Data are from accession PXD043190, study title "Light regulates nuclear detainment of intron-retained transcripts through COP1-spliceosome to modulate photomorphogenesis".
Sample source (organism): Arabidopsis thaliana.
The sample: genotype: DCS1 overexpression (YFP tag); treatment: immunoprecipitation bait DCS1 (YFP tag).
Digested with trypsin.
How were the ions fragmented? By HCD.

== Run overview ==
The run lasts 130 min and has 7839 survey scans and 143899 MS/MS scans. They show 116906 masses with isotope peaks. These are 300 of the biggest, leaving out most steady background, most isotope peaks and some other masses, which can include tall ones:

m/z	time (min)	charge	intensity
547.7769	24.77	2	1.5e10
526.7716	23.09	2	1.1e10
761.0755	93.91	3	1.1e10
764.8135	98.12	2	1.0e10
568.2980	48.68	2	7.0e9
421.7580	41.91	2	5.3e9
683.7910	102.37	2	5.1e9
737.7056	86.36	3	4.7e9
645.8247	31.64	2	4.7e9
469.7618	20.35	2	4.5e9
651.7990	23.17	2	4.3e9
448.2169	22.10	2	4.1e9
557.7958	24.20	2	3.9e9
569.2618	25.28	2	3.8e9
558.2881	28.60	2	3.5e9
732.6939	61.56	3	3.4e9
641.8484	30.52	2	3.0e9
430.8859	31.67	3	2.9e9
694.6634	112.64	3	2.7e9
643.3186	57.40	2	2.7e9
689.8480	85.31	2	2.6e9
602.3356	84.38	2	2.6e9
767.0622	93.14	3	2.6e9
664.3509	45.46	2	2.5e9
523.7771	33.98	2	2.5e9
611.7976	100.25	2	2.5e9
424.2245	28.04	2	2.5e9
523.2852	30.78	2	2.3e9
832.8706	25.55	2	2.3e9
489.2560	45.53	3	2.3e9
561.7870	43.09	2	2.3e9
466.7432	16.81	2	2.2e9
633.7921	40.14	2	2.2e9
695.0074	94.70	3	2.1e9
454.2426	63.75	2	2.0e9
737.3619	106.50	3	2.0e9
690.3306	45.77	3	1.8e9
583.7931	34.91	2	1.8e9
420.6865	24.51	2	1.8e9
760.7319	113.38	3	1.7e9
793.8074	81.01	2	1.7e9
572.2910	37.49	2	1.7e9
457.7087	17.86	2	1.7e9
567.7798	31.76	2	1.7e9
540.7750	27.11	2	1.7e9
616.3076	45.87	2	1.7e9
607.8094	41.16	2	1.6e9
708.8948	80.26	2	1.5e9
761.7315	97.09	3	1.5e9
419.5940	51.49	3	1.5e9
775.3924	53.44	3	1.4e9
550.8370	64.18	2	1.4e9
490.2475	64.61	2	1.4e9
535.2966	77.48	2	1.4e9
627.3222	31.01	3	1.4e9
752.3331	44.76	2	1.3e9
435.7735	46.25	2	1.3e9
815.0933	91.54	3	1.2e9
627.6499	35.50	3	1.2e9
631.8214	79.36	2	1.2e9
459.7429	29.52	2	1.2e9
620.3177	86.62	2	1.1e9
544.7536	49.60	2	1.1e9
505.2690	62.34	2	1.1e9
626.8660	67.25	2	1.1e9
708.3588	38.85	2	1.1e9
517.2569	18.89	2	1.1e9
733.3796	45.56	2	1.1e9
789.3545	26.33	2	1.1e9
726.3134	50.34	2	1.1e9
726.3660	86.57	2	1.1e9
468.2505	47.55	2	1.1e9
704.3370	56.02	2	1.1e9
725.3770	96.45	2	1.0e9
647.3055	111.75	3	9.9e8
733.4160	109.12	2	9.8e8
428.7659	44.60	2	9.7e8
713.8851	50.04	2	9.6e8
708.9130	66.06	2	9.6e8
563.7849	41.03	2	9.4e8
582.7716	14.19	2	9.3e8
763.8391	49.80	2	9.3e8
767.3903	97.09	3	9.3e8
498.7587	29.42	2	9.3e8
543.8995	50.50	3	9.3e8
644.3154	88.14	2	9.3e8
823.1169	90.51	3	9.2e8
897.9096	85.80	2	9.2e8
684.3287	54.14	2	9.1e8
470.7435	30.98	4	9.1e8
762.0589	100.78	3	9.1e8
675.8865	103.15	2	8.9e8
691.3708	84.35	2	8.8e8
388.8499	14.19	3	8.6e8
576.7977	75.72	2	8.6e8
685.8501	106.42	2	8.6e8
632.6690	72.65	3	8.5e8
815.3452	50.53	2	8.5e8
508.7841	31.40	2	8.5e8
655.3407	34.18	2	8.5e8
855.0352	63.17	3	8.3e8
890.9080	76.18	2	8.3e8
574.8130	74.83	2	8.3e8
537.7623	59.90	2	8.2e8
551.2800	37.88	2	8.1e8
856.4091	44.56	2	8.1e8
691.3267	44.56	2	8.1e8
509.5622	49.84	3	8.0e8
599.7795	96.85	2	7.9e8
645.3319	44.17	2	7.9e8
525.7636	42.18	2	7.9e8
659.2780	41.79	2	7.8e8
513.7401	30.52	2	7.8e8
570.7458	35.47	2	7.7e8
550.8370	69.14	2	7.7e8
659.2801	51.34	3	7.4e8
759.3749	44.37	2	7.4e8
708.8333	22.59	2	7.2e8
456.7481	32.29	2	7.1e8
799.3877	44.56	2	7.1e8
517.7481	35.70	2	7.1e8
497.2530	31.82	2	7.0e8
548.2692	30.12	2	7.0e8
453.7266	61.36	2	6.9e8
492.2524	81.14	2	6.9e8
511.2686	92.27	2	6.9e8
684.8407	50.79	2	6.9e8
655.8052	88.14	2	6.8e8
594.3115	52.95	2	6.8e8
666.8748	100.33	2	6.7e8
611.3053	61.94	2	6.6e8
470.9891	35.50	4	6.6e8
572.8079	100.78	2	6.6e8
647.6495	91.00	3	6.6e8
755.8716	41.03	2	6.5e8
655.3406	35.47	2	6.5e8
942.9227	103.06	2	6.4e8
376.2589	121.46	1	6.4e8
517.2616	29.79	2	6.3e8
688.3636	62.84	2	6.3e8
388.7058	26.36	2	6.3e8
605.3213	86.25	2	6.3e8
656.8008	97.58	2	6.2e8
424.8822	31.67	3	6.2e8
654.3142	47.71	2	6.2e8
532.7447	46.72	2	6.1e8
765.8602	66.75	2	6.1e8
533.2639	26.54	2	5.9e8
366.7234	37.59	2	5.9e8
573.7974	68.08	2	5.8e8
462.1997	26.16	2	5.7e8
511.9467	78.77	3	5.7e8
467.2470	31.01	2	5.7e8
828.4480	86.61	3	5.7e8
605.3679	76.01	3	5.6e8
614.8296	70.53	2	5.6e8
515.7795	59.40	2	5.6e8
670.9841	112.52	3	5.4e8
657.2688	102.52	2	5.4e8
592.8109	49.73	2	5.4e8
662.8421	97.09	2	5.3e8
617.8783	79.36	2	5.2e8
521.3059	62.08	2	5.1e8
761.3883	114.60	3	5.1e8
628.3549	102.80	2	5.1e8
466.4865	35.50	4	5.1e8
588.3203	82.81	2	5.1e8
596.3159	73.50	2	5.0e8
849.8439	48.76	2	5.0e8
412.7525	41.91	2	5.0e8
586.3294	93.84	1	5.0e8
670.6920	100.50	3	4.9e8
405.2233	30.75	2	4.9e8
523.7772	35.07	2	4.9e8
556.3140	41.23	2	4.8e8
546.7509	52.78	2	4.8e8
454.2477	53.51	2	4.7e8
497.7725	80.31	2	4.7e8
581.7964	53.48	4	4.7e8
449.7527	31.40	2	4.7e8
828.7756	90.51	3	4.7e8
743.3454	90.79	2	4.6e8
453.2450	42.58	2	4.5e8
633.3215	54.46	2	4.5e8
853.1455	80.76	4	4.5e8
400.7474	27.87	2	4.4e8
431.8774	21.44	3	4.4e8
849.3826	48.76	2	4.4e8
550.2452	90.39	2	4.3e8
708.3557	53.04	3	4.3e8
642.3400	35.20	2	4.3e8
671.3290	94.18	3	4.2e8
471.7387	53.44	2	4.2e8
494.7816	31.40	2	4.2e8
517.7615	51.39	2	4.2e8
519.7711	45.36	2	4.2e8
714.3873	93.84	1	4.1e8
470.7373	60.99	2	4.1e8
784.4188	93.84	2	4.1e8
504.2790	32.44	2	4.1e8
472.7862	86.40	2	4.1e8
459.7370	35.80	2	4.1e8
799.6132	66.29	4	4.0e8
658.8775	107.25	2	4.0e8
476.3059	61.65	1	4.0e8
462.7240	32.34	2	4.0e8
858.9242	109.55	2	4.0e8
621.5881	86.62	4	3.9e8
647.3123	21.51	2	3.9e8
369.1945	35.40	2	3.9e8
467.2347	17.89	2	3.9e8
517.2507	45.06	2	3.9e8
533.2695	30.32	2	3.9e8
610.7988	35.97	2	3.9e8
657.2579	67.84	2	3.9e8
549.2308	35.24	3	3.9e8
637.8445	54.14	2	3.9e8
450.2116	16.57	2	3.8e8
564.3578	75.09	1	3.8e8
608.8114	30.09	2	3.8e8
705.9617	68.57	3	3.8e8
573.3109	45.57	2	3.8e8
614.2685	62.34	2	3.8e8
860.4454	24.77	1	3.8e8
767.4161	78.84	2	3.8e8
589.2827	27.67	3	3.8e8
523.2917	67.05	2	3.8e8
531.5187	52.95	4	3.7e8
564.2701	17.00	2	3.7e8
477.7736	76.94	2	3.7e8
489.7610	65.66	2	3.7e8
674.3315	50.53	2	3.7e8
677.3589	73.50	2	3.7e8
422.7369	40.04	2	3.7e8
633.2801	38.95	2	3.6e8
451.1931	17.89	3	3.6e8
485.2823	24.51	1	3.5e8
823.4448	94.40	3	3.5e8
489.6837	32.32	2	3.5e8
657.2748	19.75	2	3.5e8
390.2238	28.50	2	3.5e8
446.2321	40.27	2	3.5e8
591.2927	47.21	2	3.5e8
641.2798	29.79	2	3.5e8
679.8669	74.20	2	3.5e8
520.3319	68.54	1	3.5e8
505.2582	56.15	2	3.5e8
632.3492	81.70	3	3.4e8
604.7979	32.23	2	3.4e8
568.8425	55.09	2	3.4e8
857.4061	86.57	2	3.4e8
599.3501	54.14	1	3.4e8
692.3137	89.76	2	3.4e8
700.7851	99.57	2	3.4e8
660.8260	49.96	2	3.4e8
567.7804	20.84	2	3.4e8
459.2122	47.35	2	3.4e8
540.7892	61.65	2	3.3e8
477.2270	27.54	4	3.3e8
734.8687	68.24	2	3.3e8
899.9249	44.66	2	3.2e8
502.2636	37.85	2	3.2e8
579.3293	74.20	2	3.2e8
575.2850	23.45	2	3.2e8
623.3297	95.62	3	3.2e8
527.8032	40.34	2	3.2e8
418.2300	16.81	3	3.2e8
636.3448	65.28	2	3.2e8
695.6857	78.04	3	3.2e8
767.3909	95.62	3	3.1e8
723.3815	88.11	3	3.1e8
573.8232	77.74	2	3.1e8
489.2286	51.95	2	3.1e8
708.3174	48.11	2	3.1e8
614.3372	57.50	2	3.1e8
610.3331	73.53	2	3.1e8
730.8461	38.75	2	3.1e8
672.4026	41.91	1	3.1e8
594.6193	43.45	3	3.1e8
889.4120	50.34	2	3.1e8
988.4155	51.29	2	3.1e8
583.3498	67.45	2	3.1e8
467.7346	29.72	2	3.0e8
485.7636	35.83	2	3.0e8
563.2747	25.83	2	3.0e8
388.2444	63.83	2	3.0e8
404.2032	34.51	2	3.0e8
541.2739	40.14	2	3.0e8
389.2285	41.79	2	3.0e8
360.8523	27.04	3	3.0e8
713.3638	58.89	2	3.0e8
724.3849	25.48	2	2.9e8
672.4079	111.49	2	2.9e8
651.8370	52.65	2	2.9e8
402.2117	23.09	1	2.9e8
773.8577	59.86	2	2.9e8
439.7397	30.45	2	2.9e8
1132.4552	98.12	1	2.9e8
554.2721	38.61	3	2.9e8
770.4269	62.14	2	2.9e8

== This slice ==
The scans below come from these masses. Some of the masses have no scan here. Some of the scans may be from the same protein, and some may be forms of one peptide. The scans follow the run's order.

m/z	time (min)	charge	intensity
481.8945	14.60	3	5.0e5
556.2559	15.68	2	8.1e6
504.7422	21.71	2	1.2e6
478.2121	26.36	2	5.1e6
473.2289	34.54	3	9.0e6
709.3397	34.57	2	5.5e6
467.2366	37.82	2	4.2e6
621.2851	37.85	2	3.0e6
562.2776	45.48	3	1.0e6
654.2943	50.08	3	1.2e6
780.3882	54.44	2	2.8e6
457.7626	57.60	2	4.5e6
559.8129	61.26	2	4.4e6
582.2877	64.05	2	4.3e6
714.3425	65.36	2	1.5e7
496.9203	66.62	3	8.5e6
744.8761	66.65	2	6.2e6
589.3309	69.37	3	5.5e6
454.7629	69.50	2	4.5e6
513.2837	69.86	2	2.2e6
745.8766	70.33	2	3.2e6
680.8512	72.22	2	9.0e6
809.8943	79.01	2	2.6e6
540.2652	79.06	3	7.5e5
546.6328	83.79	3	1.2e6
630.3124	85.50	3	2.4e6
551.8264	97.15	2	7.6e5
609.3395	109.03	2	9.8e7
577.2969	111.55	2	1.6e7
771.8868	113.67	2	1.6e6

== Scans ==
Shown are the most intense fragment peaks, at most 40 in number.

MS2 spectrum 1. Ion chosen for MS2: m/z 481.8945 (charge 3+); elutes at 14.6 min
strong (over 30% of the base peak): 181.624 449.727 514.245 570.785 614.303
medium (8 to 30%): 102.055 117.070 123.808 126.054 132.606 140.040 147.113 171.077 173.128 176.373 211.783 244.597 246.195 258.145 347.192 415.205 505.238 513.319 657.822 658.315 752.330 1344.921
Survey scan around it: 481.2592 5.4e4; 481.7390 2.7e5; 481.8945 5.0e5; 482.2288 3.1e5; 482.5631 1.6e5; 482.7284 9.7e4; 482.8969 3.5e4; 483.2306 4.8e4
Peak identities:
| m/z | ion |
|---|---|
| 147.113 | y1 |
| 347.192 | y3 |
| 449.727 | y7^2 |
| 514.245 | y8^2 |
| 570.785 | y9^2 |
| 614.303 | y10^2 |
| 657.822 | y11^2 |
| 258.145 | y2-H2O |
| 505.238 | y8-H2O^2 |
| 102.055 | a1 |
Best match: ESSLEEREHAEK, 0.99
Source protein: Ferritin-4, chloroplastic (FER4, Q9S756)

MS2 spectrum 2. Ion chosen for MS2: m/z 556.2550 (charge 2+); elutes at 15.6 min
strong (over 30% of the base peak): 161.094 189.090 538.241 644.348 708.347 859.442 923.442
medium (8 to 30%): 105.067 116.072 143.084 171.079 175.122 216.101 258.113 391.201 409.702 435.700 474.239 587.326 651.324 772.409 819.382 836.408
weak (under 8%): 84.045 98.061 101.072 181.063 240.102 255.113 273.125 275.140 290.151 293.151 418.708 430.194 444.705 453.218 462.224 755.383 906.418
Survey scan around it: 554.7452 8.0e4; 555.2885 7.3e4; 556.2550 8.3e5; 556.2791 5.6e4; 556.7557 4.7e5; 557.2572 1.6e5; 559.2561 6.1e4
Peak identities:
| m/z | ion |
|---|---|
| 175.122 | y1 |
| 290.151 | y2 |
| 391.201 | y3 |
| 538.241 | y4 |
| 651.324 | y5 |
| 708.347 | y6 |
| 836.408 | y7 |
| 418.708 | y7^2 |
| 923.442 | y8 |
| 462.224 | y8^2 |
| 189.090 | b2 |
| 273.125 | y2-NH3 |
| 474.239 | y4-CH4SO |
| 587.326 | y5-CH4SO |
| 644.348 | y6-CH4SO |
| 772.409 | y7-CH4SO |
| 819.382 | y7-NH3 |
| 409.702 | y7-H2O^2 |
| 859.442 | y8-CH4SO |
| 906.418 | y8-NH3 |
| 453.218 | y8-H2O^2 |
| 171.079 | b2-H2O |
| 258.113 | b3-H2O |
| 161.094 | a2 |
| 216.101 | int SQ |
| 84.045 | imm(Q-NH3) |
| 101.072 | imm(Q) |
Best match: STSQGIM[Oxidation]TDR, 0.99
Source protein: Small ribosomal subunit protein uS8c (rps8, P56801)

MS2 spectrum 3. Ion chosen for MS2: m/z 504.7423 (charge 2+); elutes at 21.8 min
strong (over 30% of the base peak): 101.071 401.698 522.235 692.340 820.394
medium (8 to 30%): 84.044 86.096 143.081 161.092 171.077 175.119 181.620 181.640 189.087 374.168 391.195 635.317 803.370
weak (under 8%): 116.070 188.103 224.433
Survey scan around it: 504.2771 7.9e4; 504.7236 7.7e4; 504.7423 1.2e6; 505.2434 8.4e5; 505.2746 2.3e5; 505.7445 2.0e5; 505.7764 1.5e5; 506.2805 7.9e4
Peak identities:
| m/z | ion |
|---|---|
| 175.119 | y1 |
| 391.195 | y3 |
| 522.235 | y4 |
| 635.317 | y5 |
| 692.340 | y6 |
| 820.394 | y7 |
| 189.087 | b2 |
| 374.168 | b4 |
| 803.370 | y7-NH3 |
| 401.698 | y7-H2O^2 |
| 171.077 | b2-H2O |
| 161.092 | a2 |
| 84.044 | imm(Q-NH3) |
| 86.096 | imm(L/I) |
| 101.071 | imm(Q) |
Best match: TSQGIMTDR, 0.99
Source protein: Small ribosomal subunit protein uS8c (rps8, P56801)

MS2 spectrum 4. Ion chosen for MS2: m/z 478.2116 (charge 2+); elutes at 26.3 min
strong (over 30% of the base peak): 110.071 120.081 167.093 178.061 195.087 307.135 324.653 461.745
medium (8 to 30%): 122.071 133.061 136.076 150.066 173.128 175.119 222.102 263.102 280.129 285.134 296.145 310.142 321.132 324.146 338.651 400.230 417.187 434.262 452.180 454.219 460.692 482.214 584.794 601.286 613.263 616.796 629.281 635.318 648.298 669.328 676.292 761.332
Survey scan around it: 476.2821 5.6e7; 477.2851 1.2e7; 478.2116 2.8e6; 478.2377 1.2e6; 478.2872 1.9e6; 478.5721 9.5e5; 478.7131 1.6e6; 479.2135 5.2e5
Peak identities:
| m/z | ion |
|---|---|
| 133.061 | y1 |
| 280.129 | y2 |
| 417.187 | y3 |
| 761.332 | y6 |
| 195.087 | b2 |
| 676.292 | b6 |
| 338.651 | b6^2 |
| 263.102 | y2-NH3 |
| 167.093 | a2 |
| 648.298 | a6 |
| 285.134 | int HF |
| 324.146 | int WH |
| 482.214 | int HGTW |
| 110.071 | imm(H) |
| 120.081 | imm(F) |
Best match: GHGTWHFN, 0.95
Source protein: Ferritin-4, chloroplastic (FER4, Q9S756)

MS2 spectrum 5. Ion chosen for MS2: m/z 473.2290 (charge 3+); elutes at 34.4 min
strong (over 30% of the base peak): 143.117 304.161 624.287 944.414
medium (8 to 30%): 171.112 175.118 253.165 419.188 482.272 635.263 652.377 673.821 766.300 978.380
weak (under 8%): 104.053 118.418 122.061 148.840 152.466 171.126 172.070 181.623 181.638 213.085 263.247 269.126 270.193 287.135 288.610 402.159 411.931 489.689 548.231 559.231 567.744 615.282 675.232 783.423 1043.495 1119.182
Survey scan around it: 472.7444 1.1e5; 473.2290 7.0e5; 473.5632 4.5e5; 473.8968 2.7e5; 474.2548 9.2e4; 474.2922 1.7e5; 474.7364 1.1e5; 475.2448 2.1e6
Peak identities:
| m/z | ion |
|---|---|
| 175.118 | y1 |
| 304.161 | y2 |
| 419.188 | y3 |
| 548.231 | y4 |
| 635.263 | y5 |
| 766.300 | y6 |
| 978.380 | y8 |
| 489.689 | y8^2 |
| 567.744 | y9^2 |
| 624.287 | y10^2 |
| 673.821 | y11^2 |
| 171.112 | b2 |
| 652.377 | b6 |
| 783.423 | b7 |
| 287.135 | y2-NH3 |
| 402.159 | y3-NH3 |
| 559.231 | y9-NH3^2 |
| 615.282 | y10-H2O^2 |
| 143.117 | a2 |
| 213.085 | int PD |
| 270.193 | int LR |
| 482.272 | int LRPD |
| 675.232 | int PDMSED |
| 104.053 | imm(M) |
Best match: AVLRPDMSEDER, 0.99
Source protein: Small ribosomal subunit protein bS6c (RPS6, Q8VY91)

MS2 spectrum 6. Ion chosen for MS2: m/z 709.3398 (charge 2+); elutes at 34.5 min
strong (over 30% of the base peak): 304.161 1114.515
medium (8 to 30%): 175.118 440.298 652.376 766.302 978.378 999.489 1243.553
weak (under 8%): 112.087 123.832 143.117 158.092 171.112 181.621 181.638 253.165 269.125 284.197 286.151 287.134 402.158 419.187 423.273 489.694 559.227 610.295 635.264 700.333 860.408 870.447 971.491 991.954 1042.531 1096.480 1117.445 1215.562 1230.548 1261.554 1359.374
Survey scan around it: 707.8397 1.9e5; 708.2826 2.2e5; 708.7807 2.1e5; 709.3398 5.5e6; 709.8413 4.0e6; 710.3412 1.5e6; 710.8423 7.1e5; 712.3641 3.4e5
The same neutral mass as scan 5, in a different charge state and at about the same time. The peaks in common include that scan's b6, y1, y2, y3, y5, y6, y8 and y8^2.
Peak identities:
| m/z | ion |
|---|---|
| 175.118 | y1 |
| 304.161 | y2 |
| 419.187 | y3 |
| 635.264 | y5 |
| 766.302 | y6 |
| 978.378 | y8 |
| 489.694 | y8^2 |
| 171.112 | b2 |
| 284.197 | b3 |
| 440.298 | b4 |
| 652.376 | b6 |
| 870.447 | b8 |
| 999.489 | b9 |
| 1114.515 | b10 |
| 1243.553 | b11 |
| 158.092 | y1-NH3 |
| 286.151 | y2-H2O |
| 287.134 | y2-NH3 |
| 402.158 | y3-NH3 |
| 1117.445 | y9-NH3 |
| 559.227 | y9-NH3^2 |
| 1230.548 | y10-NH3 |
| 423.273 | b4-NH3 |
| 143.117 | a2 |
| 971.491 | a9 |
| 1215.562 | a11 |
| 700.333 | parent-H2O^2 |
| 112.087 | imm(R-NH3) |
Best match: AVLRPDMSEDER, 0.99
Source protein: Small ribosomal subunit protein bS6c (RPS6, Q8VY91)

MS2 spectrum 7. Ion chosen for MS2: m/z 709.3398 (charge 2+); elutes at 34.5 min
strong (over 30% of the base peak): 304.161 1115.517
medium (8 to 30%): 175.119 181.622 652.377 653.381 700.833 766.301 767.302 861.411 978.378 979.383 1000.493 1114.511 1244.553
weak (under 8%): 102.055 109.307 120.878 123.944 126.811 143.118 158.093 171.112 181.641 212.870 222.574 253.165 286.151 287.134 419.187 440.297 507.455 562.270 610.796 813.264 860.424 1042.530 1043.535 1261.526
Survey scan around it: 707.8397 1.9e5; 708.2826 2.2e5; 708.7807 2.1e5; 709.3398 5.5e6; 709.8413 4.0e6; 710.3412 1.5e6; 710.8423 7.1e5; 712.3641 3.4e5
Same precursor as scan 6 and at about the same time. Shared peaks include scan 6's b4, b6, b10, y1, y2, y3, y6 and y8.
Peak identities:
| m/z | ion |
|---|---|
| 175.119 | y1 |
| 304.161 | y2 |
| 419.187 | y3 |
| 766.301 | y6 |
| 978.378 | y8 |
| 171.112 | b2 |
| 440.297 | b4 |
| 652.377 | b6 |
| 1114.511 | b10 |
| 158.093 | y1-NH3 |
| 286.151 | y2-H2O |
| 287.134 | y2-NH3 |
| 143.118 | a2 |
| 700.833 | parent-NH3^2 |
| 102.055 | imm(E) |
Best match: AVLRPDMSEDER, 0.99
Source protein: Small ribosomal subunit protein bS6c (RPS6, Q8VY91)

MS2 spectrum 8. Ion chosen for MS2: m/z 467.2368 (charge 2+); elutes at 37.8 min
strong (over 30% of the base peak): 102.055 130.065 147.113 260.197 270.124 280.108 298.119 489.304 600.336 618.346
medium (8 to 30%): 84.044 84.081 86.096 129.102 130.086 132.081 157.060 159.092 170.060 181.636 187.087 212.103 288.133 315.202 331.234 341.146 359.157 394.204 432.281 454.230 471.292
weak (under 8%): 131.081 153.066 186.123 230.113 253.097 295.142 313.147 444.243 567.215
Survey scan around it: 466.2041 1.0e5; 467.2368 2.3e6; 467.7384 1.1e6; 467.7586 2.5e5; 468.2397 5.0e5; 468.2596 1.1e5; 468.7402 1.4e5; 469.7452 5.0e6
Peak identities:
| m/z | ion |
|---|---|
| 147.113 | y1 |
| 260.197 | y2 |
| 331.234 | y3 |
| 432.281 | y4 |
| 489.304 | y5 |
| 618.346 | y6 |
| 129.102 | y1-H2O |
| 130.086 | y1-NH3 |
| 471.292 | y5-H2O |
| 600.336 | y6-H2O |
| 394.204 | y7-NH3^2 |
| 298.119 | b2-H2O |
| 102.055 | a1 |
| 288.133 | a2 |
| 212.103 | int GTA-H2O |
| 230.113 | int GTA |
| 359.157 | int EGTA |
| 84.044 | imm(E-H2O) |
| 84.081 | imm(K-NH3) |
| 86.096 | imm(L/I) |
| 159.092 | imm(W) |
Best match: EWEGTALK, 0.99
Source protein: Epimerase family protein SDR39U1 homolog, chloroplastic (GC1, Q9SJU9)

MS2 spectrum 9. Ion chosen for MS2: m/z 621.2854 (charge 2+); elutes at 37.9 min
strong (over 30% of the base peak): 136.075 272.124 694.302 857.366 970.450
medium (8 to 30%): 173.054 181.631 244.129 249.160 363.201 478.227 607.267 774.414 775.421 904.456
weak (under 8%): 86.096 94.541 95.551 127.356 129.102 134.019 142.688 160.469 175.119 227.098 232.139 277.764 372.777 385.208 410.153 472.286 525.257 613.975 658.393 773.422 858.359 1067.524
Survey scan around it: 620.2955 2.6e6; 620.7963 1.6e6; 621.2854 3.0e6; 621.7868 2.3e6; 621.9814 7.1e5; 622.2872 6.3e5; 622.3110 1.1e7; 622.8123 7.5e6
Peak identities:
| m/z | ion |
|---|---|
| 175.119 | y1 |
| 363.201 | y3 |
| 478.227 | y4 |
| 607.267 | y5 |
| 694.302 | y6 |
| 857.366 | y7 |
| 970.450 | y8 |
| 173.054 | b2 |
| 272.124 | b3 |
| 385.208 | b4 |
| 244.129 | a3 |
| 86.096 | imm(L/I) |
| 136.075 | imm(Y) |
Best match: DGVLYSEDTSR, 0.99
Source protein: Protein DETOXIFICATION 46, chloroplastic (DTX46, Q8W4G3)

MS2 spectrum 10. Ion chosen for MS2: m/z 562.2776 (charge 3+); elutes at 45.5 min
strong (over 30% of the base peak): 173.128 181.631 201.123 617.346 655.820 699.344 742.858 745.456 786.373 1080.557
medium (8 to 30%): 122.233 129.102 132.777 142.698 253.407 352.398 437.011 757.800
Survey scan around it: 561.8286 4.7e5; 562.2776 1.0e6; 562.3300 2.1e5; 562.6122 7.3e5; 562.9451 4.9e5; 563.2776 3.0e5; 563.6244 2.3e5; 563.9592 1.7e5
Peak identities:
| m/z | ion |
|---|---|
| 617.346 | y5 |
| 1080.557 | y9 |
| 655.820 | y11^2 |
| 699.344 | y12^2 |
| 742.858 | y13^2 |
| 786.373 | y14^2 |
| 201.123 | b2 |
| 173.128 | a2 |
Best match: LSSSTEGYDKPTLMR, 0.90
Source protein: aspartate-semialdehyde dehydrogenase (AT9943_LOCUS1275, A0A7G2DQT5)

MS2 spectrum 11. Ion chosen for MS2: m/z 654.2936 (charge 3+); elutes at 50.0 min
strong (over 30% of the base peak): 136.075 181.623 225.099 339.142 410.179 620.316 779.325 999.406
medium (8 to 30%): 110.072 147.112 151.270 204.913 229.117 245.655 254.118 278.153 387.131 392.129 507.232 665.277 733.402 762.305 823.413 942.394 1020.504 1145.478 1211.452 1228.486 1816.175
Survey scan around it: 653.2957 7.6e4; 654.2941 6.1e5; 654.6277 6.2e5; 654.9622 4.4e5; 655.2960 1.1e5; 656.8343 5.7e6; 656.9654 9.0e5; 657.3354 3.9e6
Peak identities:
| m/z | ion |
|---|---|
| 147.112 | y1 |
| 278.153 | y2 |
| 665.277 | y5 |
| 779.325 | y6 |
| 942.394 | y7 |
| 999.406 | y8 |
| 1228.486 | y10 |
| 225.099 | b2 |
| 339.142 | b3 |
| 410.179 | b4 |
| 507.232 | b5 |
| 254.118 | b5^2 |
| 620.316 | b6 |
| 733.402 | b7 |
| 762.305 | y6-NH3 |
| 1211.452 | y10-NH3 |
| 229.117 | int LD |
| 110.072 | imm(H) |
| 136.075 | imm(Y) |
Best match: SHNAPILDNGYNEEEMK, 0.99
Source protein: aspartate-semialdehyde dehydrogenase (AT9943_LOCUS1275, A0A7G2DQT5)

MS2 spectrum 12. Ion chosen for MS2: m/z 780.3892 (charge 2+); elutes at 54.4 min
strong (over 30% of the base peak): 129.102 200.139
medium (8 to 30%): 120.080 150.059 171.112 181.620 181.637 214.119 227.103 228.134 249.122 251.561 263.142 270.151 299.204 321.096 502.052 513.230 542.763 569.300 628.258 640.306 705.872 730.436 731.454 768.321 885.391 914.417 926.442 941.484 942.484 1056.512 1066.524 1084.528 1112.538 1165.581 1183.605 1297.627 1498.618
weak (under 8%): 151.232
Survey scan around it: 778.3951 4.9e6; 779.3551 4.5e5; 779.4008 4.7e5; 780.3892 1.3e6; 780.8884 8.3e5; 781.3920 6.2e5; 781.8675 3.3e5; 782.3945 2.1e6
Peak identities: -
Best match: unknown

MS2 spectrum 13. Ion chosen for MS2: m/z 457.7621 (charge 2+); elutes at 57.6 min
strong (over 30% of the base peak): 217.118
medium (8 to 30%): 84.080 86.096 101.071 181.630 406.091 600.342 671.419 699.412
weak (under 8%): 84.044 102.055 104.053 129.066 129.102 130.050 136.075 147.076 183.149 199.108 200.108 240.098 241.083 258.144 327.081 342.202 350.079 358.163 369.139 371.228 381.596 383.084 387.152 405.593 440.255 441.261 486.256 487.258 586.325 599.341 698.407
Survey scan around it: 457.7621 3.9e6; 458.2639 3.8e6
Peak identities:
| m/z | ion |
|---|---|
| 217.118 | y2 |
| 258.144 | b2 |
| 371.228 | b3 |
| 486.256 | b4 |
| 599.341 | b5 |
| 698.407 | b6 |
| 102.055 | y1-H2O |
| 199.108 | y2-H2O |
| 342.202 | int LDL |
| 358.163 | int ELD |
| 84.044 | imm(E-H2O) |
| 84.080 | imm(K-NH3) |
| 86.096 | imm(L/I) |
Best match: KELDLVPT, 0.98
Source protein: Ferritin-4, chloroplastic (FER4, Q9S756)

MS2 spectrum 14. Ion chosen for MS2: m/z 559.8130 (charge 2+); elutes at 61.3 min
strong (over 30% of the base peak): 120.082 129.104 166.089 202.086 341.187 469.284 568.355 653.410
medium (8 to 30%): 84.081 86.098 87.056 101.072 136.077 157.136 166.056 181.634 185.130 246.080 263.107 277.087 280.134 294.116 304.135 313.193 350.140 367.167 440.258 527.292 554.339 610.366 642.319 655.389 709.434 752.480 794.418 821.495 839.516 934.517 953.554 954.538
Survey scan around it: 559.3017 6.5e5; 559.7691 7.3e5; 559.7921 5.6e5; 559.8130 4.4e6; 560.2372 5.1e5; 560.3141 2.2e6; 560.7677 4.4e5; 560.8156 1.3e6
Peak identities:
| m/z | ion |
|---|---|
| 166.089 | y1 |
| 280.134 | y2 |
| 367.167 | y3 |
| 934.517 | y9 |
| 185.130 | b2 |
| 554.339 | b6 |
| 653.410 | b7 |
| 752.480 | b8 |
| 839.516 | b9 |
| 953.554 | b10 |
| 263.107 | y2-NH3 |
| 350.140 | y3-NH3 |
| 821.495 | b9-H2O |
| 157.136 | a2 |
| 202.086 | int SN |
| 313.193 | int KPS |
| 341.187 | int PSGV |
| 440.258 | int PSGVV |
| 527.292 | int PSGVVS |
| 84.081 | imm(K-NH3) |
| 86.098 | imm(L/I) |
| 87.056 | imm(N) |
| 120.082 | imm(F) |
Best match: ALKPSGVVSNF, 0.99
Source protein: Allene oxide cyclase 1, chloroplastic (AOC1, Q9LS03)

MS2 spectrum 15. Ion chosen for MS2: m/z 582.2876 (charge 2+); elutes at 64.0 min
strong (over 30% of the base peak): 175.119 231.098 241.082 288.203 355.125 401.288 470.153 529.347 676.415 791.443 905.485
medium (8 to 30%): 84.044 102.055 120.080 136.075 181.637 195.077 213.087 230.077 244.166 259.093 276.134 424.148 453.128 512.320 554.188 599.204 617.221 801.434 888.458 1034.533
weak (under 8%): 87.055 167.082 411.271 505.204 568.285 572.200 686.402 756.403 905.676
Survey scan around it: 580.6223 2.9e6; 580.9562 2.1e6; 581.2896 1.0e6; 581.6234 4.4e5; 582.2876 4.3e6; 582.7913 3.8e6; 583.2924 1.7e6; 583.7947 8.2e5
Peak identities:
| m/z | ion |
|---|---|
| 175.119 | y1 |
| 288.203 | y2 |
| 401.288 | y3 |
| 529.347 | y4 |
| 676.415 | y5 |
| 791.443 | y6 |
| 905.485 | y7 |
| 1034.533 | y8 |
| 259.093 | b2 |
| 512.320 | y4-NH3 |
| 888.458 | y7-NH3 |
| 241.082 | b2-H2O |
| 355.125 | b3-H2O |
| 470.153 | b4-H2O |
| 617.221 | b5-H2O |
| 102.055 | a1 |
| 231.098 | a2 |
| 230.077 | int ND |
| 276.134 | int FQ |
| 505.204 | int NDFQ |
| 84.044 | imm(E-H2O) |
| 87.055 | imm(N) |
| 120.080 | imm(F) |
Best match: EENDFQILR, 0.99
Source protein: V-type proton ATPase subunit H (VHA-H, Q9LX65)

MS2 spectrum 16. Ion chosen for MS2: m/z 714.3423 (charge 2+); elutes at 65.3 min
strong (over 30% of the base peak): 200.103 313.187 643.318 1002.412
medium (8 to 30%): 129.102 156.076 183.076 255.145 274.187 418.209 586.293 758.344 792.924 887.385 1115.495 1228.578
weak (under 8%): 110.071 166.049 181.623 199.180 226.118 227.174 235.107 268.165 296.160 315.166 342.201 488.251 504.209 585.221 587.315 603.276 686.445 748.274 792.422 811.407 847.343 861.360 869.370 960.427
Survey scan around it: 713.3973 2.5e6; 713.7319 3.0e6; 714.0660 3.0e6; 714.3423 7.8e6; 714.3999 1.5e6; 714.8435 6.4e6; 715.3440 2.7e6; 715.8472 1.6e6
Peak identities:
| m/z | ion |
|---|---|
| 156.076 | y1 |
| 255.145 | y2 |
| 418.209 | y3 |
| 586.293 | y5 |
| 643.318 | y6 |
| 758.344 | y7 |
| 887.385 | y8 |
| 1002.412 | y9 |
| 1115.495 | y10 |
| 1228.578 | y11 |
| 200.103 | b2 |
| 313.187 | b3 |
| 869.370 | y8-H2O |
| 183.076 | b2-NH3 |
| 296.160 | b3-NH3 |
| 199.180 | int LL-CO |
| 226.118 | int GPA |
| 227.174 | int LL |
| 235.107 | int AY |
| 342.201 | int LLD |
| 110.071 | imm(H) |
Best match: AQLLDEDGPAYVH, 0.99
Source protein: V-type proton ATPase subunit H (VHA-H, Q9LX65)

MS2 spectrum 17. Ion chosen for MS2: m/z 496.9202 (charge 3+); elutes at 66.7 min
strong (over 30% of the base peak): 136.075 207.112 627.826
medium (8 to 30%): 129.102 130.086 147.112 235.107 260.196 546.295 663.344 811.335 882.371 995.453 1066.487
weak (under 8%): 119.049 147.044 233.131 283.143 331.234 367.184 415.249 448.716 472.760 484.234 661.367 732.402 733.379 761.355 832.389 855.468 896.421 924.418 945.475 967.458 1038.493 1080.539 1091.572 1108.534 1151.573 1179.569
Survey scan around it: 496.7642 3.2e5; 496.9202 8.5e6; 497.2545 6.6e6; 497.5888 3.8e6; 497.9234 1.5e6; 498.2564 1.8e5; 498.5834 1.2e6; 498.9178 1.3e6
Peak identities:
| m/z | ion |
|---|---|
| 147.112 | y1 |
| 260.196 | y2 |
| 331.234 | y3 |
| 415.249 | y7^2 |
| 472.760 | y8^2 |
| 1091.572 | y9 |
| 546.295 | y9^2 |
| 627.826 | y10^2 |
| 663.344 | y11^2 |
| 235.107 | b2 |
| 129.102 | y1-H2O |
| 130.086 | y1-NH3 |
| 207.112 | a2 |
| 136.075 | imm(Y) |
Best match: YAYFDRDNIALK, 0.99
Source protein: Ferritin-4, chloroplastic (FER4, Q9S756)

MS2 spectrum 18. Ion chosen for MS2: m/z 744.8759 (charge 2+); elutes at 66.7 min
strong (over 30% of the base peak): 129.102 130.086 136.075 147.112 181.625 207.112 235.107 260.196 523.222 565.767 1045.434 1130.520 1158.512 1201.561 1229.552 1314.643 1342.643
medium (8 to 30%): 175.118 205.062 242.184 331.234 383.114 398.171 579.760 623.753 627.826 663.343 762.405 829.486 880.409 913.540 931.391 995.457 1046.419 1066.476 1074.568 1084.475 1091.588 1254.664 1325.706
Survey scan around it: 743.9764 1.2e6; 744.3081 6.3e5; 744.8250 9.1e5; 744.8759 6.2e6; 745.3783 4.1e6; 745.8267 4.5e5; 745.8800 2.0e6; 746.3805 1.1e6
The same neutral mass as scan 17, in a different charge state and at about the same time. Shared peaks include scan 17's b2, y1, y2, y3, y9, y10^2 and y11^2.
Peak identities:
| m/z | ion |
|---|---|
| 147.112 | y1 |
| 260.196 | y2 |
| 331.234 | y3 |
| 829.486 | y7 |
| 1091.588 | y9 |
| 1254.664 | y10 |
| 627.826 | y10^2 |
| 663.343 | y11^2 |
| 235.107 | b2 |
| 398.171 | b3 |
| 931.391 | b7 |
| 1045.434 | b8 |
| 523.222 | b8^2 |
| 1158.512 | b9 |
| 579.760 | b9^2 |
| 1229.552 | b10 |
| 1342.643 | b11 |
| 129.102 | y1-H2O |
| 130.086 | y1-NH3 |
| 242.184 | y2-H2O |
| 1074.568 | y9-NH3 |
| 207.112 | a2 |
| 1130.520 | a9 |
| 1201.561 | a10 |
| 1314.643 | a11 |
| 136.075 | imm(Y) |
Best match: YAYFDRDNIALK, 0.99
Source protein: Ferritin-4, chloroplastic (FER4, Q9S756)

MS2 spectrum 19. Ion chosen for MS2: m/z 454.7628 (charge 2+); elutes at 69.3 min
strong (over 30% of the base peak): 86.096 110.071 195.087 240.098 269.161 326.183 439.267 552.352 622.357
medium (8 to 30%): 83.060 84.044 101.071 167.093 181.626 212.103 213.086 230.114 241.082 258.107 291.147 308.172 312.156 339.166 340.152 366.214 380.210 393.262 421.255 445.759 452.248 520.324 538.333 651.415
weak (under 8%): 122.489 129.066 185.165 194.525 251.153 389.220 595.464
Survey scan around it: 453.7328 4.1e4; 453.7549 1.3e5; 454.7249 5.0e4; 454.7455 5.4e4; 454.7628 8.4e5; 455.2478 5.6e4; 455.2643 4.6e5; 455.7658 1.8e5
Peak identities:
| m/z | ion |
|---|---|
| 269.161 | y2 |
| 326.183 | y3 |
| 439.267 | y4 |
| 552.352 | y5 |
| 651.415 | y6 |
| 258.107 | b2 |
| 389.220 | b7^2 |
| 251.153 | y2-H2O |
| 308.172 | y3-H2O |
| 421.255 | y4-H2O |
| 240.098 | b2-H2O |
| 241.082 | b2-NH3 |
| 339.166 | b3-H2O |
| 340.152 | b3-NH3 |
| 452.248 | b4-H2O |
| 622.357 | b6-H2O |
| 380.210 | b7-H2O^2 |
| 101.071 | a1 |
| 230.114 | a2 |
| 445.759 | parent-H2O^2 |
| 167.093 | int GH-CO |
| 195.087 | int GH |
| 84.044 | imm(E-H2O) |
| 86.096 | imm(L/I) |
| 110.071 | imm(H) |
Best match: QEVLLGHL, 0.99
Source protein: V-type proton ATPase subunit H (VHA-H, Q9LX65)

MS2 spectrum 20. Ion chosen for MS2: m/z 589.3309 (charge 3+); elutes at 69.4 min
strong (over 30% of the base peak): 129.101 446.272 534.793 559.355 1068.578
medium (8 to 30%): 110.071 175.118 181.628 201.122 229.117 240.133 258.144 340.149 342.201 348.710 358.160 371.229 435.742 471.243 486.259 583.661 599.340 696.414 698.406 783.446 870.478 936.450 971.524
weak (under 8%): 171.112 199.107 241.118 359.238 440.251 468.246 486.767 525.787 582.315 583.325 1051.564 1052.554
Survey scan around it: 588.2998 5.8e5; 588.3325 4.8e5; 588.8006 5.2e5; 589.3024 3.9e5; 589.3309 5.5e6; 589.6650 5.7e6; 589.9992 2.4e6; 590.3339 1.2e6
Against scan 13, the neutral mass is about 851.46 Da heavier. Shared peaks include scan 13's b2, b3, b4, b5 and b6. Shifted by that mass: scan 13's y2 to 1068.578 (y10 here).
Peak identities:
| m/z | ion |
|---|---|
| 175.118 | y1 |
| 359.238 | y3 |
| 446.272 | y4 |
| 559.355 | y5 |
| 696.414 | y6 |
| 348.710 | y6^2 |
| 783.446 | y7 |
| 870.478 | y8 |
| 435.742 | y8^2 |
| 971.524 | y9 |
| 1068.578 | y10 |
| 534.793 | y10^2 |
| 258.144 | b2 |
| 371.229 | b3 |
| 486.259 | b4 |
| 599.340 | b5 |
| 698.406 | b6 |
| 525.787 | y10-H2O^2 |
| 240.133 | b2-H2O |
| 241.118 | b2-NH3 |
| 468.246 | b4-H2O |
| 582.315 | b5-NH3 |
| 1052.554 | b10-H2O |
| 583.325 | parent-H2O^3 |
| 171.112 | int PT-CO |
| 199.107 | int PT |
| 201.122 | int LS |
| 229.117 | int LD |
| 340.149 | int ELD-H2O |
| 342.201 | int LDL |
| 358.160 | int ELD |
| 471.243 | int ELDL |
| 110.071 | imm(H) |
Best match: KELDLVPTSSHLSLAR, 0.99
Source protein: Ferritin-4, chloroplastic (FER4, Q9S756)

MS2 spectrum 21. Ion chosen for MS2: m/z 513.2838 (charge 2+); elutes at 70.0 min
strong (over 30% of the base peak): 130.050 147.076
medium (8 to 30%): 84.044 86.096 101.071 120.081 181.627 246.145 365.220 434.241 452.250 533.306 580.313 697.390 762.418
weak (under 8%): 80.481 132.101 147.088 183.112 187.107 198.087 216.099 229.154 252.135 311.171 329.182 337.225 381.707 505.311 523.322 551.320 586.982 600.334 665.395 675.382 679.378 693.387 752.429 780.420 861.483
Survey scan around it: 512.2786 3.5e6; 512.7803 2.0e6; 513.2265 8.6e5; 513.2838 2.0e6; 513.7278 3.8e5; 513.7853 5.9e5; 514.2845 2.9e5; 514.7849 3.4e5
Peak identities:
| m/z | ion |
|---|---|
| 147.076 | y1 |
| 246.145 | y2 |
| 600.334 | y6 |
| 697.390 | y7 |
| 216.099 | b2 |
| 329.182 | b3 |
| 580.313 | b6 |
| 693.387 | b7 |
| 780.420 | b8 |
| 130.050 | y1-NH3 |
| 679.378 | y7-H2O |
| 198.087 | b2-H2O |
| 311.171 | b3-H2O |
| 675.382 | b7-H2O |
| 762.418 | b8-H2O |
| 861.483 | b9-H2O |
| 101.071 | a1 |
| 665.395 | a7 |
| 752.429 | a8 |
| 187.107 | int SV |
| 252.135 | int PPG |
| 365.220 | int LPPG |
| 452.250 | int PPGLS |
| 551.320 | int PPGLSV |
| 84.044 | imm(Q-NH3) |
| 86.096 | imm(L/I) |
Best match: QSLPPGLSVQ, 0.99
Source protein: Large ribosomal subunit protein eL38z/eL38y (RPL38A, O22860)

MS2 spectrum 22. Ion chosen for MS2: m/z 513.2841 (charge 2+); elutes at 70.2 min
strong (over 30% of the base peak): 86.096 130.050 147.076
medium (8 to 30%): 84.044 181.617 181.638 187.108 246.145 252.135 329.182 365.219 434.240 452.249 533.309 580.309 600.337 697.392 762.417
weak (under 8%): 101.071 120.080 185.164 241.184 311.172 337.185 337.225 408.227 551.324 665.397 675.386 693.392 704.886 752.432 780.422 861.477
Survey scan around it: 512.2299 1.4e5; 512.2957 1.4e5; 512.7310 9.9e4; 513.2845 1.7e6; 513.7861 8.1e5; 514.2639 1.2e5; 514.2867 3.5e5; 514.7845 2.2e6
Same precursor as scan 21 and at about the same time. Shared peaks include that scan's b3, b6, b7, b8, y1, y2, y6 and y7.
Peak identities:
| m/z | ion |
|---|---|
| 147.076 | y1 |
| 246.145 | y2 |
| 600.337 | y6 |
| 697.392 | y7 |
| 329.182 | b3 |
| 580.309 | b6 |
| 693.392 | b7 |
| 780.422 | b8 |
| 130.050 | y1-NH3 |
| 311.172 | b3-H2O |
| 408.227 | b4-H2O |
| 675.386 | b7-H2O |
| 762.417 | b8-H2O |
| 861.477 | b9-H2O |
| 101.071 | a1 |
| 665.397 | a7 |
| 752.432 | a8 |
| 187.108 | int SV |
| 252.135 | int PPG |
| 365.219 | int LPPG |
| 452.249 | int PPGLS |
| 84.044 | imm(Q-NH3) |
| 86.096 | imm(L/I) |
Best match: QSLPPGLSVQ, 0.99
Source protein: Large ribosomal subunit protein eL38z/eL38y (RPL38A, O22860)

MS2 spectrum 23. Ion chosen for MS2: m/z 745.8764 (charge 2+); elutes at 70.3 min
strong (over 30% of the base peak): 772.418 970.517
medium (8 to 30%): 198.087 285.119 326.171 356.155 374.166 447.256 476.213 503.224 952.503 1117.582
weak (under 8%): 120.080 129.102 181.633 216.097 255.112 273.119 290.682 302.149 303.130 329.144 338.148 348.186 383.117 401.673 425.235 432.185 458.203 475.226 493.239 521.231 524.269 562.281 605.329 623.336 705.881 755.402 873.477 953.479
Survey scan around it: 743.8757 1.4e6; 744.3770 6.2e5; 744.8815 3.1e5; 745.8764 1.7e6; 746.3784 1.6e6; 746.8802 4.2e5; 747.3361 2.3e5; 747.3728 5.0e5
Peak identities:
| m/z | ion |
|---|---|
| 348.186 | y3 |
| 447.256 | y4 |
| 562.281 | y5 |
| 772.418 | y7 |
| 873.477 | y8 |
| 970.517 | y9 |
| 1117.582 | y10 |
| 273.119 | b3 |
| 374.166 | b4 |
| 521.231 | b5 |
| 129.102 | y1-H2O |
| 755.402 | y7-NH3 |
| 952.503 | y9-H2O |
| 953.479 | y9-NH3 |
| 255.112 | b3-H2O |
| 356.155 | b4-H2O |
| 503.224 | b5-H2O |
| 493.239 | a5 |
| 198.087 | int NT-H2O |
| 216.097 | int NT |
| 285.119 | int SNT-H2O |
| 303.130 | int SNT |
| 326.171 | int PLD |
| 425.235 | int PLDV |
| 524.269 | int PTPLD |
| 623.336 | int PTPLDV |
| 120.080 | imm(F) |
Best match: ASNTFPTPLDVSNK, 0.99
Source protein: aspartate-semialdehyde dehydrogenase (AT9943_LOCUS1275, A0A7G2DQT5)

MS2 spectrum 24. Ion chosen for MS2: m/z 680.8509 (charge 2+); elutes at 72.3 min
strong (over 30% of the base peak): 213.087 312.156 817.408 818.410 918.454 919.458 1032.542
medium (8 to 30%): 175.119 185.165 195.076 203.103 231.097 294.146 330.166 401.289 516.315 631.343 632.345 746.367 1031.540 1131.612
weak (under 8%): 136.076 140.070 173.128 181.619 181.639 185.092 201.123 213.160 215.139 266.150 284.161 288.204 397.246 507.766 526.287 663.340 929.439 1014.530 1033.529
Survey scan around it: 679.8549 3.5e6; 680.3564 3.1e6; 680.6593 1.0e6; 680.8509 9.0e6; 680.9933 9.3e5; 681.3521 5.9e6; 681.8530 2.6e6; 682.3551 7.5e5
Peak identities:
| m/z | ion |
|---|---|
| 175.119 | y1 |
| 288.204 | y2 |
| 401.289 | y3 |
| 516.315 | y4 |
| 631.343 | y5 |
| 746.367 | y6 |
| 817.408 | y7 |
| 918.454 | y8 |
| 1031.540 | y9 |
| 231.097 | b2 |
| 330.166 | b3 |
| 213.087 | b2-H2O |
| 312.156 | b3-H2O |
| 526.287 | b5-H2O |
| 203.103 | a2 |
| 173.128 | int TV-CO |
| 185.165 | int VL-CO |
| 201.123 | int TV |
| 213.160 | int VL |
| 215.139 | int LT |
Best match: ETVLTADDDIIR, 0.99
Source protein: Small ribosomal subunit protein bS6c (RPS6, Q8VY91)

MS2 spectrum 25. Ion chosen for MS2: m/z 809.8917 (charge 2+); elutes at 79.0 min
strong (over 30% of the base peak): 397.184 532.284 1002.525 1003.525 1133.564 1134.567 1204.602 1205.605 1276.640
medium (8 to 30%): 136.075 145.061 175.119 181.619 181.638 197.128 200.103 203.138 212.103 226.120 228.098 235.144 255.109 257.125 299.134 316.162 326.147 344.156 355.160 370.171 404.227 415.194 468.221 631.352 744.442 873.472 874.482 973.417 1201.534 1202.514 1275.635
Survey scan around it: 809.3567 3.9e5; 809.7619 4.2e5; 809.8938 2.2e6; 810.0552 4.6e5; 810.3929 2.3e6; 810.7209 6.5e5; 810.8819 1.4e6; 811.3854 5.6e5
Peak identities:
| m/z | ion |
|---|---|
| 175.119 | y1 |
| 404.227 | y3 |
| 532.284 | y4 |
| 631.352 | y5 |
| 744.442 | y6 |
| 873.472 | y7 |
| 1002.525 | y8 |
| 1133.564 | y9 |
| 1204.602 | y10 |
| 1275.635 | y11 |
| 145.061 | b2 |
| 344.156 | b5 |
| 415.194 | b6 |
| 255.109 | b4-H2O |
| 326.147 | b5-H2O |
| 397.184 | b6-H2O |
| 468.221 | b7-H2O |
| 316.162 | a5 |
| 200.103 | int AGA |
| 257.125 | int GAGA |
| 874.482 | y7 isotope |
Best match: SGAGAAAMEELVQQTR, 0.99
Source protein: aspartate-semialdehyde dehydrogenase (AT9943_LOCUS1275, A0A7G2DQT5)

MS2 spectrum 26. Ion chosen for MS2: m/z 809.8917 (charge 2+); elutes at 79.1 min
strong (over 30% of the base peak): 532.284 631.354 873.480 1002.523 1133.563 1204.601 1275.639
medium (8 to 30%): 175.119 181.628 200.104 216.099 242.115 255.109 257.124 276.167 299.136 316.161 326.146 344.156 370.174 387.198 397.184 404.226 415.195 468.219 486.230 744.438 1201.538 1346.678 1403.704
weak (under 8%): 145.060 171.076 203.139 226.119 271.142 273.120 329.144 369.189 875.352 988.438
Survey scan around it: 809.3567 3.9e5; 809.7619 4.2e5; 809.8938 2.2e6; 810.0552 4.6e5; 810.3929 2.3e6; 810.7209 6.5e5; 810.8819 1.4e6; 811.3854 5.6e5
Same precursor as scan 25 and at about the same time. Shared peaks include that scan's y4, y5, y6, y7, y8, y9, y10 and y11.
Peak identities:
| m/z | ion |
|---|---|
| 175.119 | y1 |
| 276.167 | y2 |
| 404.226 | y3 |
| 532.284 | y4 |
| 631.354 | y5 |
| 744.438 | y6 |
| 873.480 | y7 |
| 1002.523 | y8 |
| 1133.563 | y9 |
| 1204.601 | y10 |
| 1275.639 | y11 |
| 1346.678 | y12 |
| 1403.704 | y13 |
| 145.060 | b2 |
| 216.099 | b3 |
| 273.120 | b4 |
| 344.156 | b5 |
| 415.195 | b6 |
| 486.230 | b7 |
| 875.352 | b10 |
| 988.438 | b11 |
| 387.198 | y3-NH3 |
| 255.109 | b4-H2O |
| 326.146 | b5-H2O |
| 397.184 | b6-H2O |
| 468.219 | b7-H2O |
| 316.161 | a5 |
| 200.104 | int AGA |
| 257.124 | int QQ |
| 271.142 | int AGAA |
Best match: SGAGAAAMEELVQQTR, 0.99
Source protein: aspartate-semialdehyde dehydrogenase (AT9943_LOCUS1275, A0A7G2DQT5)

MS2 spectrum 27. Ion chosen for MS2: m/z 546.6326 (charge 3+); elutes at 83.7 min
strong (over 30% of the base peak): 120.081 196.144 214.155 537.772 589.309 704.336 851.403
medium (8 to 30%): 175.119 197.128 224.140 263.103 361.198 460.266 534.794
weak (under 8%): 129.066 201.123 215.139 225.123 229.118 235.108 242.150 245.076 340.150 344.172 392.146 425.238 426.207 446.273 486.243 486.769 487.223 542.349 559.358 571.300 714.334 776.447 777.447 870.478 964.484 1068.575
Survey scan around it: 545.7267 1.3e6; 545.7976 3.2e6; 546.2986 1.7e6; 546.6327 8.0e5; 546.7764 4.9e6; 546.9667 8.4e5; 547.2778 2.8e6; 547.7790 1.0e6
Compared with scan 20, this peptide measures about 128.09 Da lighter. The peaks in common include that scan's y1, y4, y5, y8, y10 and y10^2.
Peak identities:
| m/z | ion |
|---|---|
| 175.119 | y1 |
| 446.273 | y4 |
| 559.358 | y5 |
| 870.478 | y8 |
| 1068.575 | y10 |
| 534.794 | y10^2 |
| 225.123 | b2-H2O |
| 340.150 | b3-H2O |
| 215.139 | a2 |
Best match: ELDLVPTSSHLSLAR, 0.90
Source protein: Ferritin-4, chloroplastic (FER4, Q9S756)
Probable second peptide in the scan: QIFDEVWR [z=2] - b2 242.150, y2 361.198, y3 460.266, y4 589.309, y5 704.336, y6 851.403, y7 964.484

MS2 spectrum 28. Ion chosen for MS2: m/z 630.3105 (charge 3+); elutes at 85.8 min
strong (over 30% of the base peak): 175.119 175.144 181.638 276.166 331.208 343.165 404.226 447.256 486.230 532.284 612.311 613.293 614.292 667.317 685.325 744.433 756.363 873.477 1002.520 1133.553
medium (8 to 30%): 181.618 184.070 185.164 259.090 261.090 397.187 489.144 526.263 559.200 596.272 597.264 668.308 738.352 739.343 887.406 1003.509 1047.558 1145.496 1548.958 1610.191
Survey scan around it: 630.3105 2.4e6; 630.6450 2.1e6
Against scan 25, this peptide measures about 270.14 Da heavier. Recurring here: that scan's y1, y3, y4, y6, y7, y8 and y9. Moved by the same mass: that scan's b5 to 614.292 (b8 here), b6 to 685.325 (b9 here).
Peak identities:
| m/z | ion |
|---|---|
| 175.119 | y1 |
| 276.166 | y2 |
| 404.226 | y3 |
| 532.284 | y4 |
| 744.433 | y6 |
| 873.477 | y7 |
| 1002.520 | y8 |
| 1133.553 | y9 |
| 486.230 | b6 |
| 614.292 | b8 |
| 685.325 | b9 |
| 756.363 | b10 |
| 887.406 | b11 |
| 1145.496 | b13 |
| 397.187 | b5-H2O |
| 596.272 | b8-H2O |
| 597.264 | b8-NH3 |
| 667.317 | b9-H2O |
| 738.352 | b10-H2O |
| 739.343 | b10-NH3 |
| 259.090 | int EE |
| 261.090 | int ME |
Best match: QAASGAGAAAMEELVQQTR, 0.99
Source protein: aspartate-semialdehyde dehydrogenase (AT9943_LOCUS1275, A0A7G2DQT5)

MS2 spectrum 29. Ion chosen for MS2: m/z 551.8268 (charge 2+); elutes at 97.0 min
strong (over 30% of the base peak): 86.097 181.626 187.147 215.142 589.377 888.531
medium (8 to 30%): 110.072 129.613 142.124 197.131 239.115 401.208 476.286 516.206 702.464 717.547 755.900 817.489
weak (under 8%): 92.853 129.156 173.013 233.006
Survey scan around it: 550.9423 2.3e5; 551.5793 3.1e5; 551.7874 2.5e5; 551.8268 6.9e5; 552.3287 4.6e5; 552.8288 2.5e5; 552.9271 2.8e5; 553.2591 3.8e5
Peak identities:
| m/z | ion |
|---|---|
| 476.286 | y4 |
| 589.377 | y5 |
| 702.464 | y6 |
| 817.489 | y7 |
| 888.531 | y8 |
| 215.142 | b2 |
| 401.208 | b4 |
| 197.131 | b2-H2O |
| 187.147 | a2 |
| 86.097 | imm(L/I) |
Best match: TIADIITSIR, 0.99
Source protein: Small ribosomal subunit protein uS8c (rps8, P56801)

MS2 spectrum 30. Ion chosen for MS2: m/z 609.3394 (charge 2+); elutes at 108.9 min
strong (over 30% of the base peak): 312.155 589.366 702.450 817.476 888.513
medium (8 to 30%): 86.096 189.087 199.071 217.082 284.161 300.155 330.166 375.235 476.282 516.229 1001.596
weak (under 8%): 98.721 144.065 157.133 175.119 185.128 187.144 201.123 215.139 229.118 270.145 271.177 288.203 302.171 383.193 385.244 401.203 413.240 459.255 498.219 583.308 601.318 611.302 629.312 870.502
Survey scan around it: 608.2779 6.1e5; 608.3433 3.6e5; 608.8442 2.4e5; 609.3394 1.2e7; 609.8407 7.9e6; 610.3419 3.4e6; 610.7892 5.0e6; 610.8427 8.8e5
Relative to scan 29, this peptide measures about 115.03 Da heavier. Recurring here: that scan's y4, y5, y6, y7 and y8. Moved by the same mass: that scan's b2 to 330.166 (b3 here), b4 to 516.229 (b5 here).
Peak identities:
| m/z | ion |
|---|---|
| 175.119 | y1 |
| 288.203 | y2 |
| 375.235 | y3 |
| 476.282 | y4 |
| 589.366 | y5 |
| 702.450 | y6 |
| 817.476 | y7 |
| 888.513 | y8 |
| 1001.596 | y9 |
| 217.082 | b2 |
| 330.166 | b3 |
| 401.203 | b4 |
| 516.229 | b5 |
| 629.312 | b6 |
| 271.177 | y2-NH3 |
| 459.255 | y4-NH3 |
| 870.502 | y8-H2O |
| 199.071 | b2-H2O |
| 312.155 | b3-H2O |
| 383.193 | b4-H2O |
| 498.219 | b5-H2O |
| 611.302 | b6-H2O |
| 189.087 | a2 |
| 302.171 | a3 |
| 601.318 | a6 |
| 157.133 | int IA-CO |
| 185.128 | int IA |
| 187.144 | int TI-CO |
| 201.123 | int SI |
| 215.139 | int TI |
| 229.118 | int DI |
| 300.155 | int IAD |
| 413.240 | int IADI |
| 86.096 | imm(L/I) |
Best match: DTIADIITSIR, 0.99
Source protein: Small ribosomal subunit protein uS8c (rps8, P56801)

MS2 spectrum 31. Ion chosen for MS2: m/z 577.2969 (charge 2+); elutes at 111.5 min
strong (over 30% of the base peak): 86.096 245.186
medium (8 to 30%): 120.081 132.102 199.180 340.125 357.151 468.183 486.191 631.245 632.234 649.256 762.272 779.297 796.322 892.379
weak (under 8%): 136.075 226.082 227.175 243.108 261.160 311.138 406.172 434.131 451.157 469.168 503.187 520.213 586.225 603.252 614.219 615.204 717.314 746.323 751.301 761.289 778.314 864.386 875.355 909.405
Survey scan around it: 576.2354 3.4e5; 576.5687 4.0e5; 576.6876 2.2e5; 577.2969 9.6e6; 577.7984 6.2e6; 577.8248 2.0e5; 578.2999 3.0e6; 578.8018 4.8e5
Peak identities:
| m/z | ion |
|---|---|
| 132.102 | y1 |
| 245.186 | y2 |
| 486.191 | b4 |
| 649.256 | b5 |
| 796.322 | b6 |
| 909.405 | b7 |
| 227.175 | y2-H2O |
| 226.082 | b2-H2O |
| 340.125 | b3-H2O |
| 468.183 | b4-H2O |
| 469.168 | b4-NH3 |
| 631.245 | b5-H2O |
| 632.234 | b5-NH3 |
| 778.314 | b6-H2O |
| 779.297 | b6-NH3 |
| 892.379 | b7-NH3 |
| 243.108 | int NQ |
| 261.160 | int FL |
| 311.138 | int YF |
| 357.151 | int NNQ |
| 406.172 | int NQY |
| 520.213 | int NNQY |
| 86.096 | imm(L/I) |
| 120.081 | imm(F) |
| 136.075 | imm(Y) |
Best match: ENNQYFLIL, 0.99
Source protein: Small ribosomal subunit protein uS8c (rps8, P56801)

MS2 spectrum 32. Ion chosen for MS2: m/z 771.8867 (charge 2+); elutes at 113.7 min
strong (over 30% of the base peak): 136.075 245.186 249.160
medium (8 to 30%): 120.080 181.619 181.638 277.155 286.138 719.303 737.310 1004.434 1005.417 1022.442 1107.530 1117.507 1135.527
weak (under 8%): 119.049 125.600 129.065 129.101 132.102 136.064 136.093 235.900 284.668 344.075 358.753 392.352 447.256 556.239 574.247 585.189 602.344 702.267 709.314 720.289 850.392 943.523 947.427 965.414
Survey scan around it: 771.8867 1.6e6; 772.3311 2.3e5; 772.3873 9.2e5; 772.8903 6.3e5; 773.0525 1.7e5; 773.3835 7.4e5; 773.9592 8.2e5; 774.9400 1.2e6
Peak identities:
| m/z | ion |
|---|---|
| 132.102 | y1 |
| 245.186 | y2 |
| 129.065 | b2 |
| 574.247 | b6 |
| 737.310 | b7 |
| 850.392 | b8 |
| 965.414 | b9 |
| 1022.442 | b10 |
| 1135.527 | b11 |
| 556.239 | b6-H2O |
| 719.303 | b7-H2O |
| 720.289 | b7-NH3 |
| 1004.434 | b10-H2O |
| 1005.417 | b10-NH3 |
| 1117.507 | b11-H2O |
| 709.314 | a7 |
| 1107.530 | a11 |
| 249.160 | int YL-CO |
| 277.155 | int YL |
| 286.138 | int LDG |
| 136.075 | imm(Y) |
Best match: AGETNTYLDGIYLL, 0.99
Source protein: Small ribosomal subunit protein bS6c (RPS6, Q8VY91)

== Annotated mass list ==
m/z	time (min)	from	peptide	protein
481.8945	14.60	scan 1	ESSLEEREHAEK	FER4
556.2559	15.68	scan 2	STSQGIM[Oxidation]TDR	rps8
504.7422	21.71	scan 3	TSQGIMTDR	rps8
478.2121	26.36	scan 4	GHGTWHFN	FER4
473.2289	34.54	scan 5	AVLRPDMSEDER	RPS6
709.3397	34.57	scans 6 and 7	AVLRPDMSEDER	RPS6
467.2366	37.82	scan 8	EWEGTALK	GC1
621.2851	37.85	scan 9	DGVLYSEDTSR	DTX46
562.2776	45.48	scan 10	LSSSTEGYDKPTLMR	aspartate-semialdehyde dehydrogenase (A0A7G2DQT5)
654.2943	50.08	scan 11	SHNAPILDNGYNEEEMK	aspartate-semialdehyde dehydrogenase (A0A7G2DQT5)
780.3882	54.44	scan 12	no label	-
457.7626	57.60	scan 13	KELDLVPT	FER4
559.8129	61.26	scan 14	ALKPSGVVSNF	AOC1
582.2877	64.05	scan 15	EENDFQILR	VHA-H
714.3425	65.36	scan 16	AQLLDEDGPAYVH	VHA-H
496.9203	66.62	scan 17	YAYFDRDNIALK	FER4
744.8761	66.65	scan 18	YAYFDRDNIALK	FER4
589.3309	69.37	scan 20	KELDLVPTSSHLSLAR	FER4
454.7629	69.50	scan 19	QEVLLGHL	VHA-H
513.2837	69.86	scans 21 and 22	QSLPPGLSVQ	RPL38A
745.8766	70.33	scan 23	ASNTFPTPLDVSNK	aspartate-semialdehyde dehydrogenase (A0A7G2DQT5)
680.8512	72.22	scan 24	ETVLTADDDIIR	RPS6
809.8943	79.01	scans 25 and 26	SGAGAAAMEELVQQTR	aspartate-semialdehyde dehydrogenase (A0A7G2DQT5)
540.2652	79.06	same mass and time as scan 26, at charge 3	SGAGAAAMEELVQQTR	aspartate-semialdehyde dehydrogenase (A0A7G2DQT5)
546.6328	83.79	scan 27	ELDLVPTSSHLSLAR	FER4
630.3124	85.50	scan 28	QAASGAGAAAMEELVQQTR	aspartate-semialdehyde dehydrogenase (A0A7G2DQT5)
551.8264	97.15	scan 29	TIADIITSIR	rps8
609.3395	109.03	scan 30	DTIADIITSIR	rps8
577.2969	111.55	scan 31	ENNQYFLIL	rps8
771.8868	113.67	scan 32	AGETNTYLDGIYLL	RPS6

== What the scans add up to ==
- Scans 1, 4, 13, 17, 18, 20 and 27: 6 peptides of Ferritin-4, chloroplastic (FER4, Q9S756). These scans cover residues 75-90, 119-130, 138-149 and 246-253 of its 259 residues.
- Scans 2, 3, 29, 30 and 31: 5 peptides of Small ribosomal subunit protein uS8c (rps8, P56801). These scans cover residues 4-14, 53-61 and 109-118 of its 134 residues.
- Scans 5, 6, 7, 24 and 32: 3 peptides of Small ribosomal subunit protein bS6c (RPS6, Q8VY91). These scans cover residues 107-118, 157-170 and 184-195 of its 207 residues.
- Scans 10, 11, 23, 25, 26 and 28: 5 peptides of aspartate-semialdehyde dehydrogenase (AT9943_LOCUS1275, A0A7G2DQT5). These scans cover residues 19-33, 461-479, 502-518 and 581-594 of its 639 residues.
- Scans 15, 16 and 19: 3 peptides of V-type proton ATPase subunit H (VHA-H, Q9LX65). These scans cover residues 47-59, 327-334 and 354-362 of its 441 residues.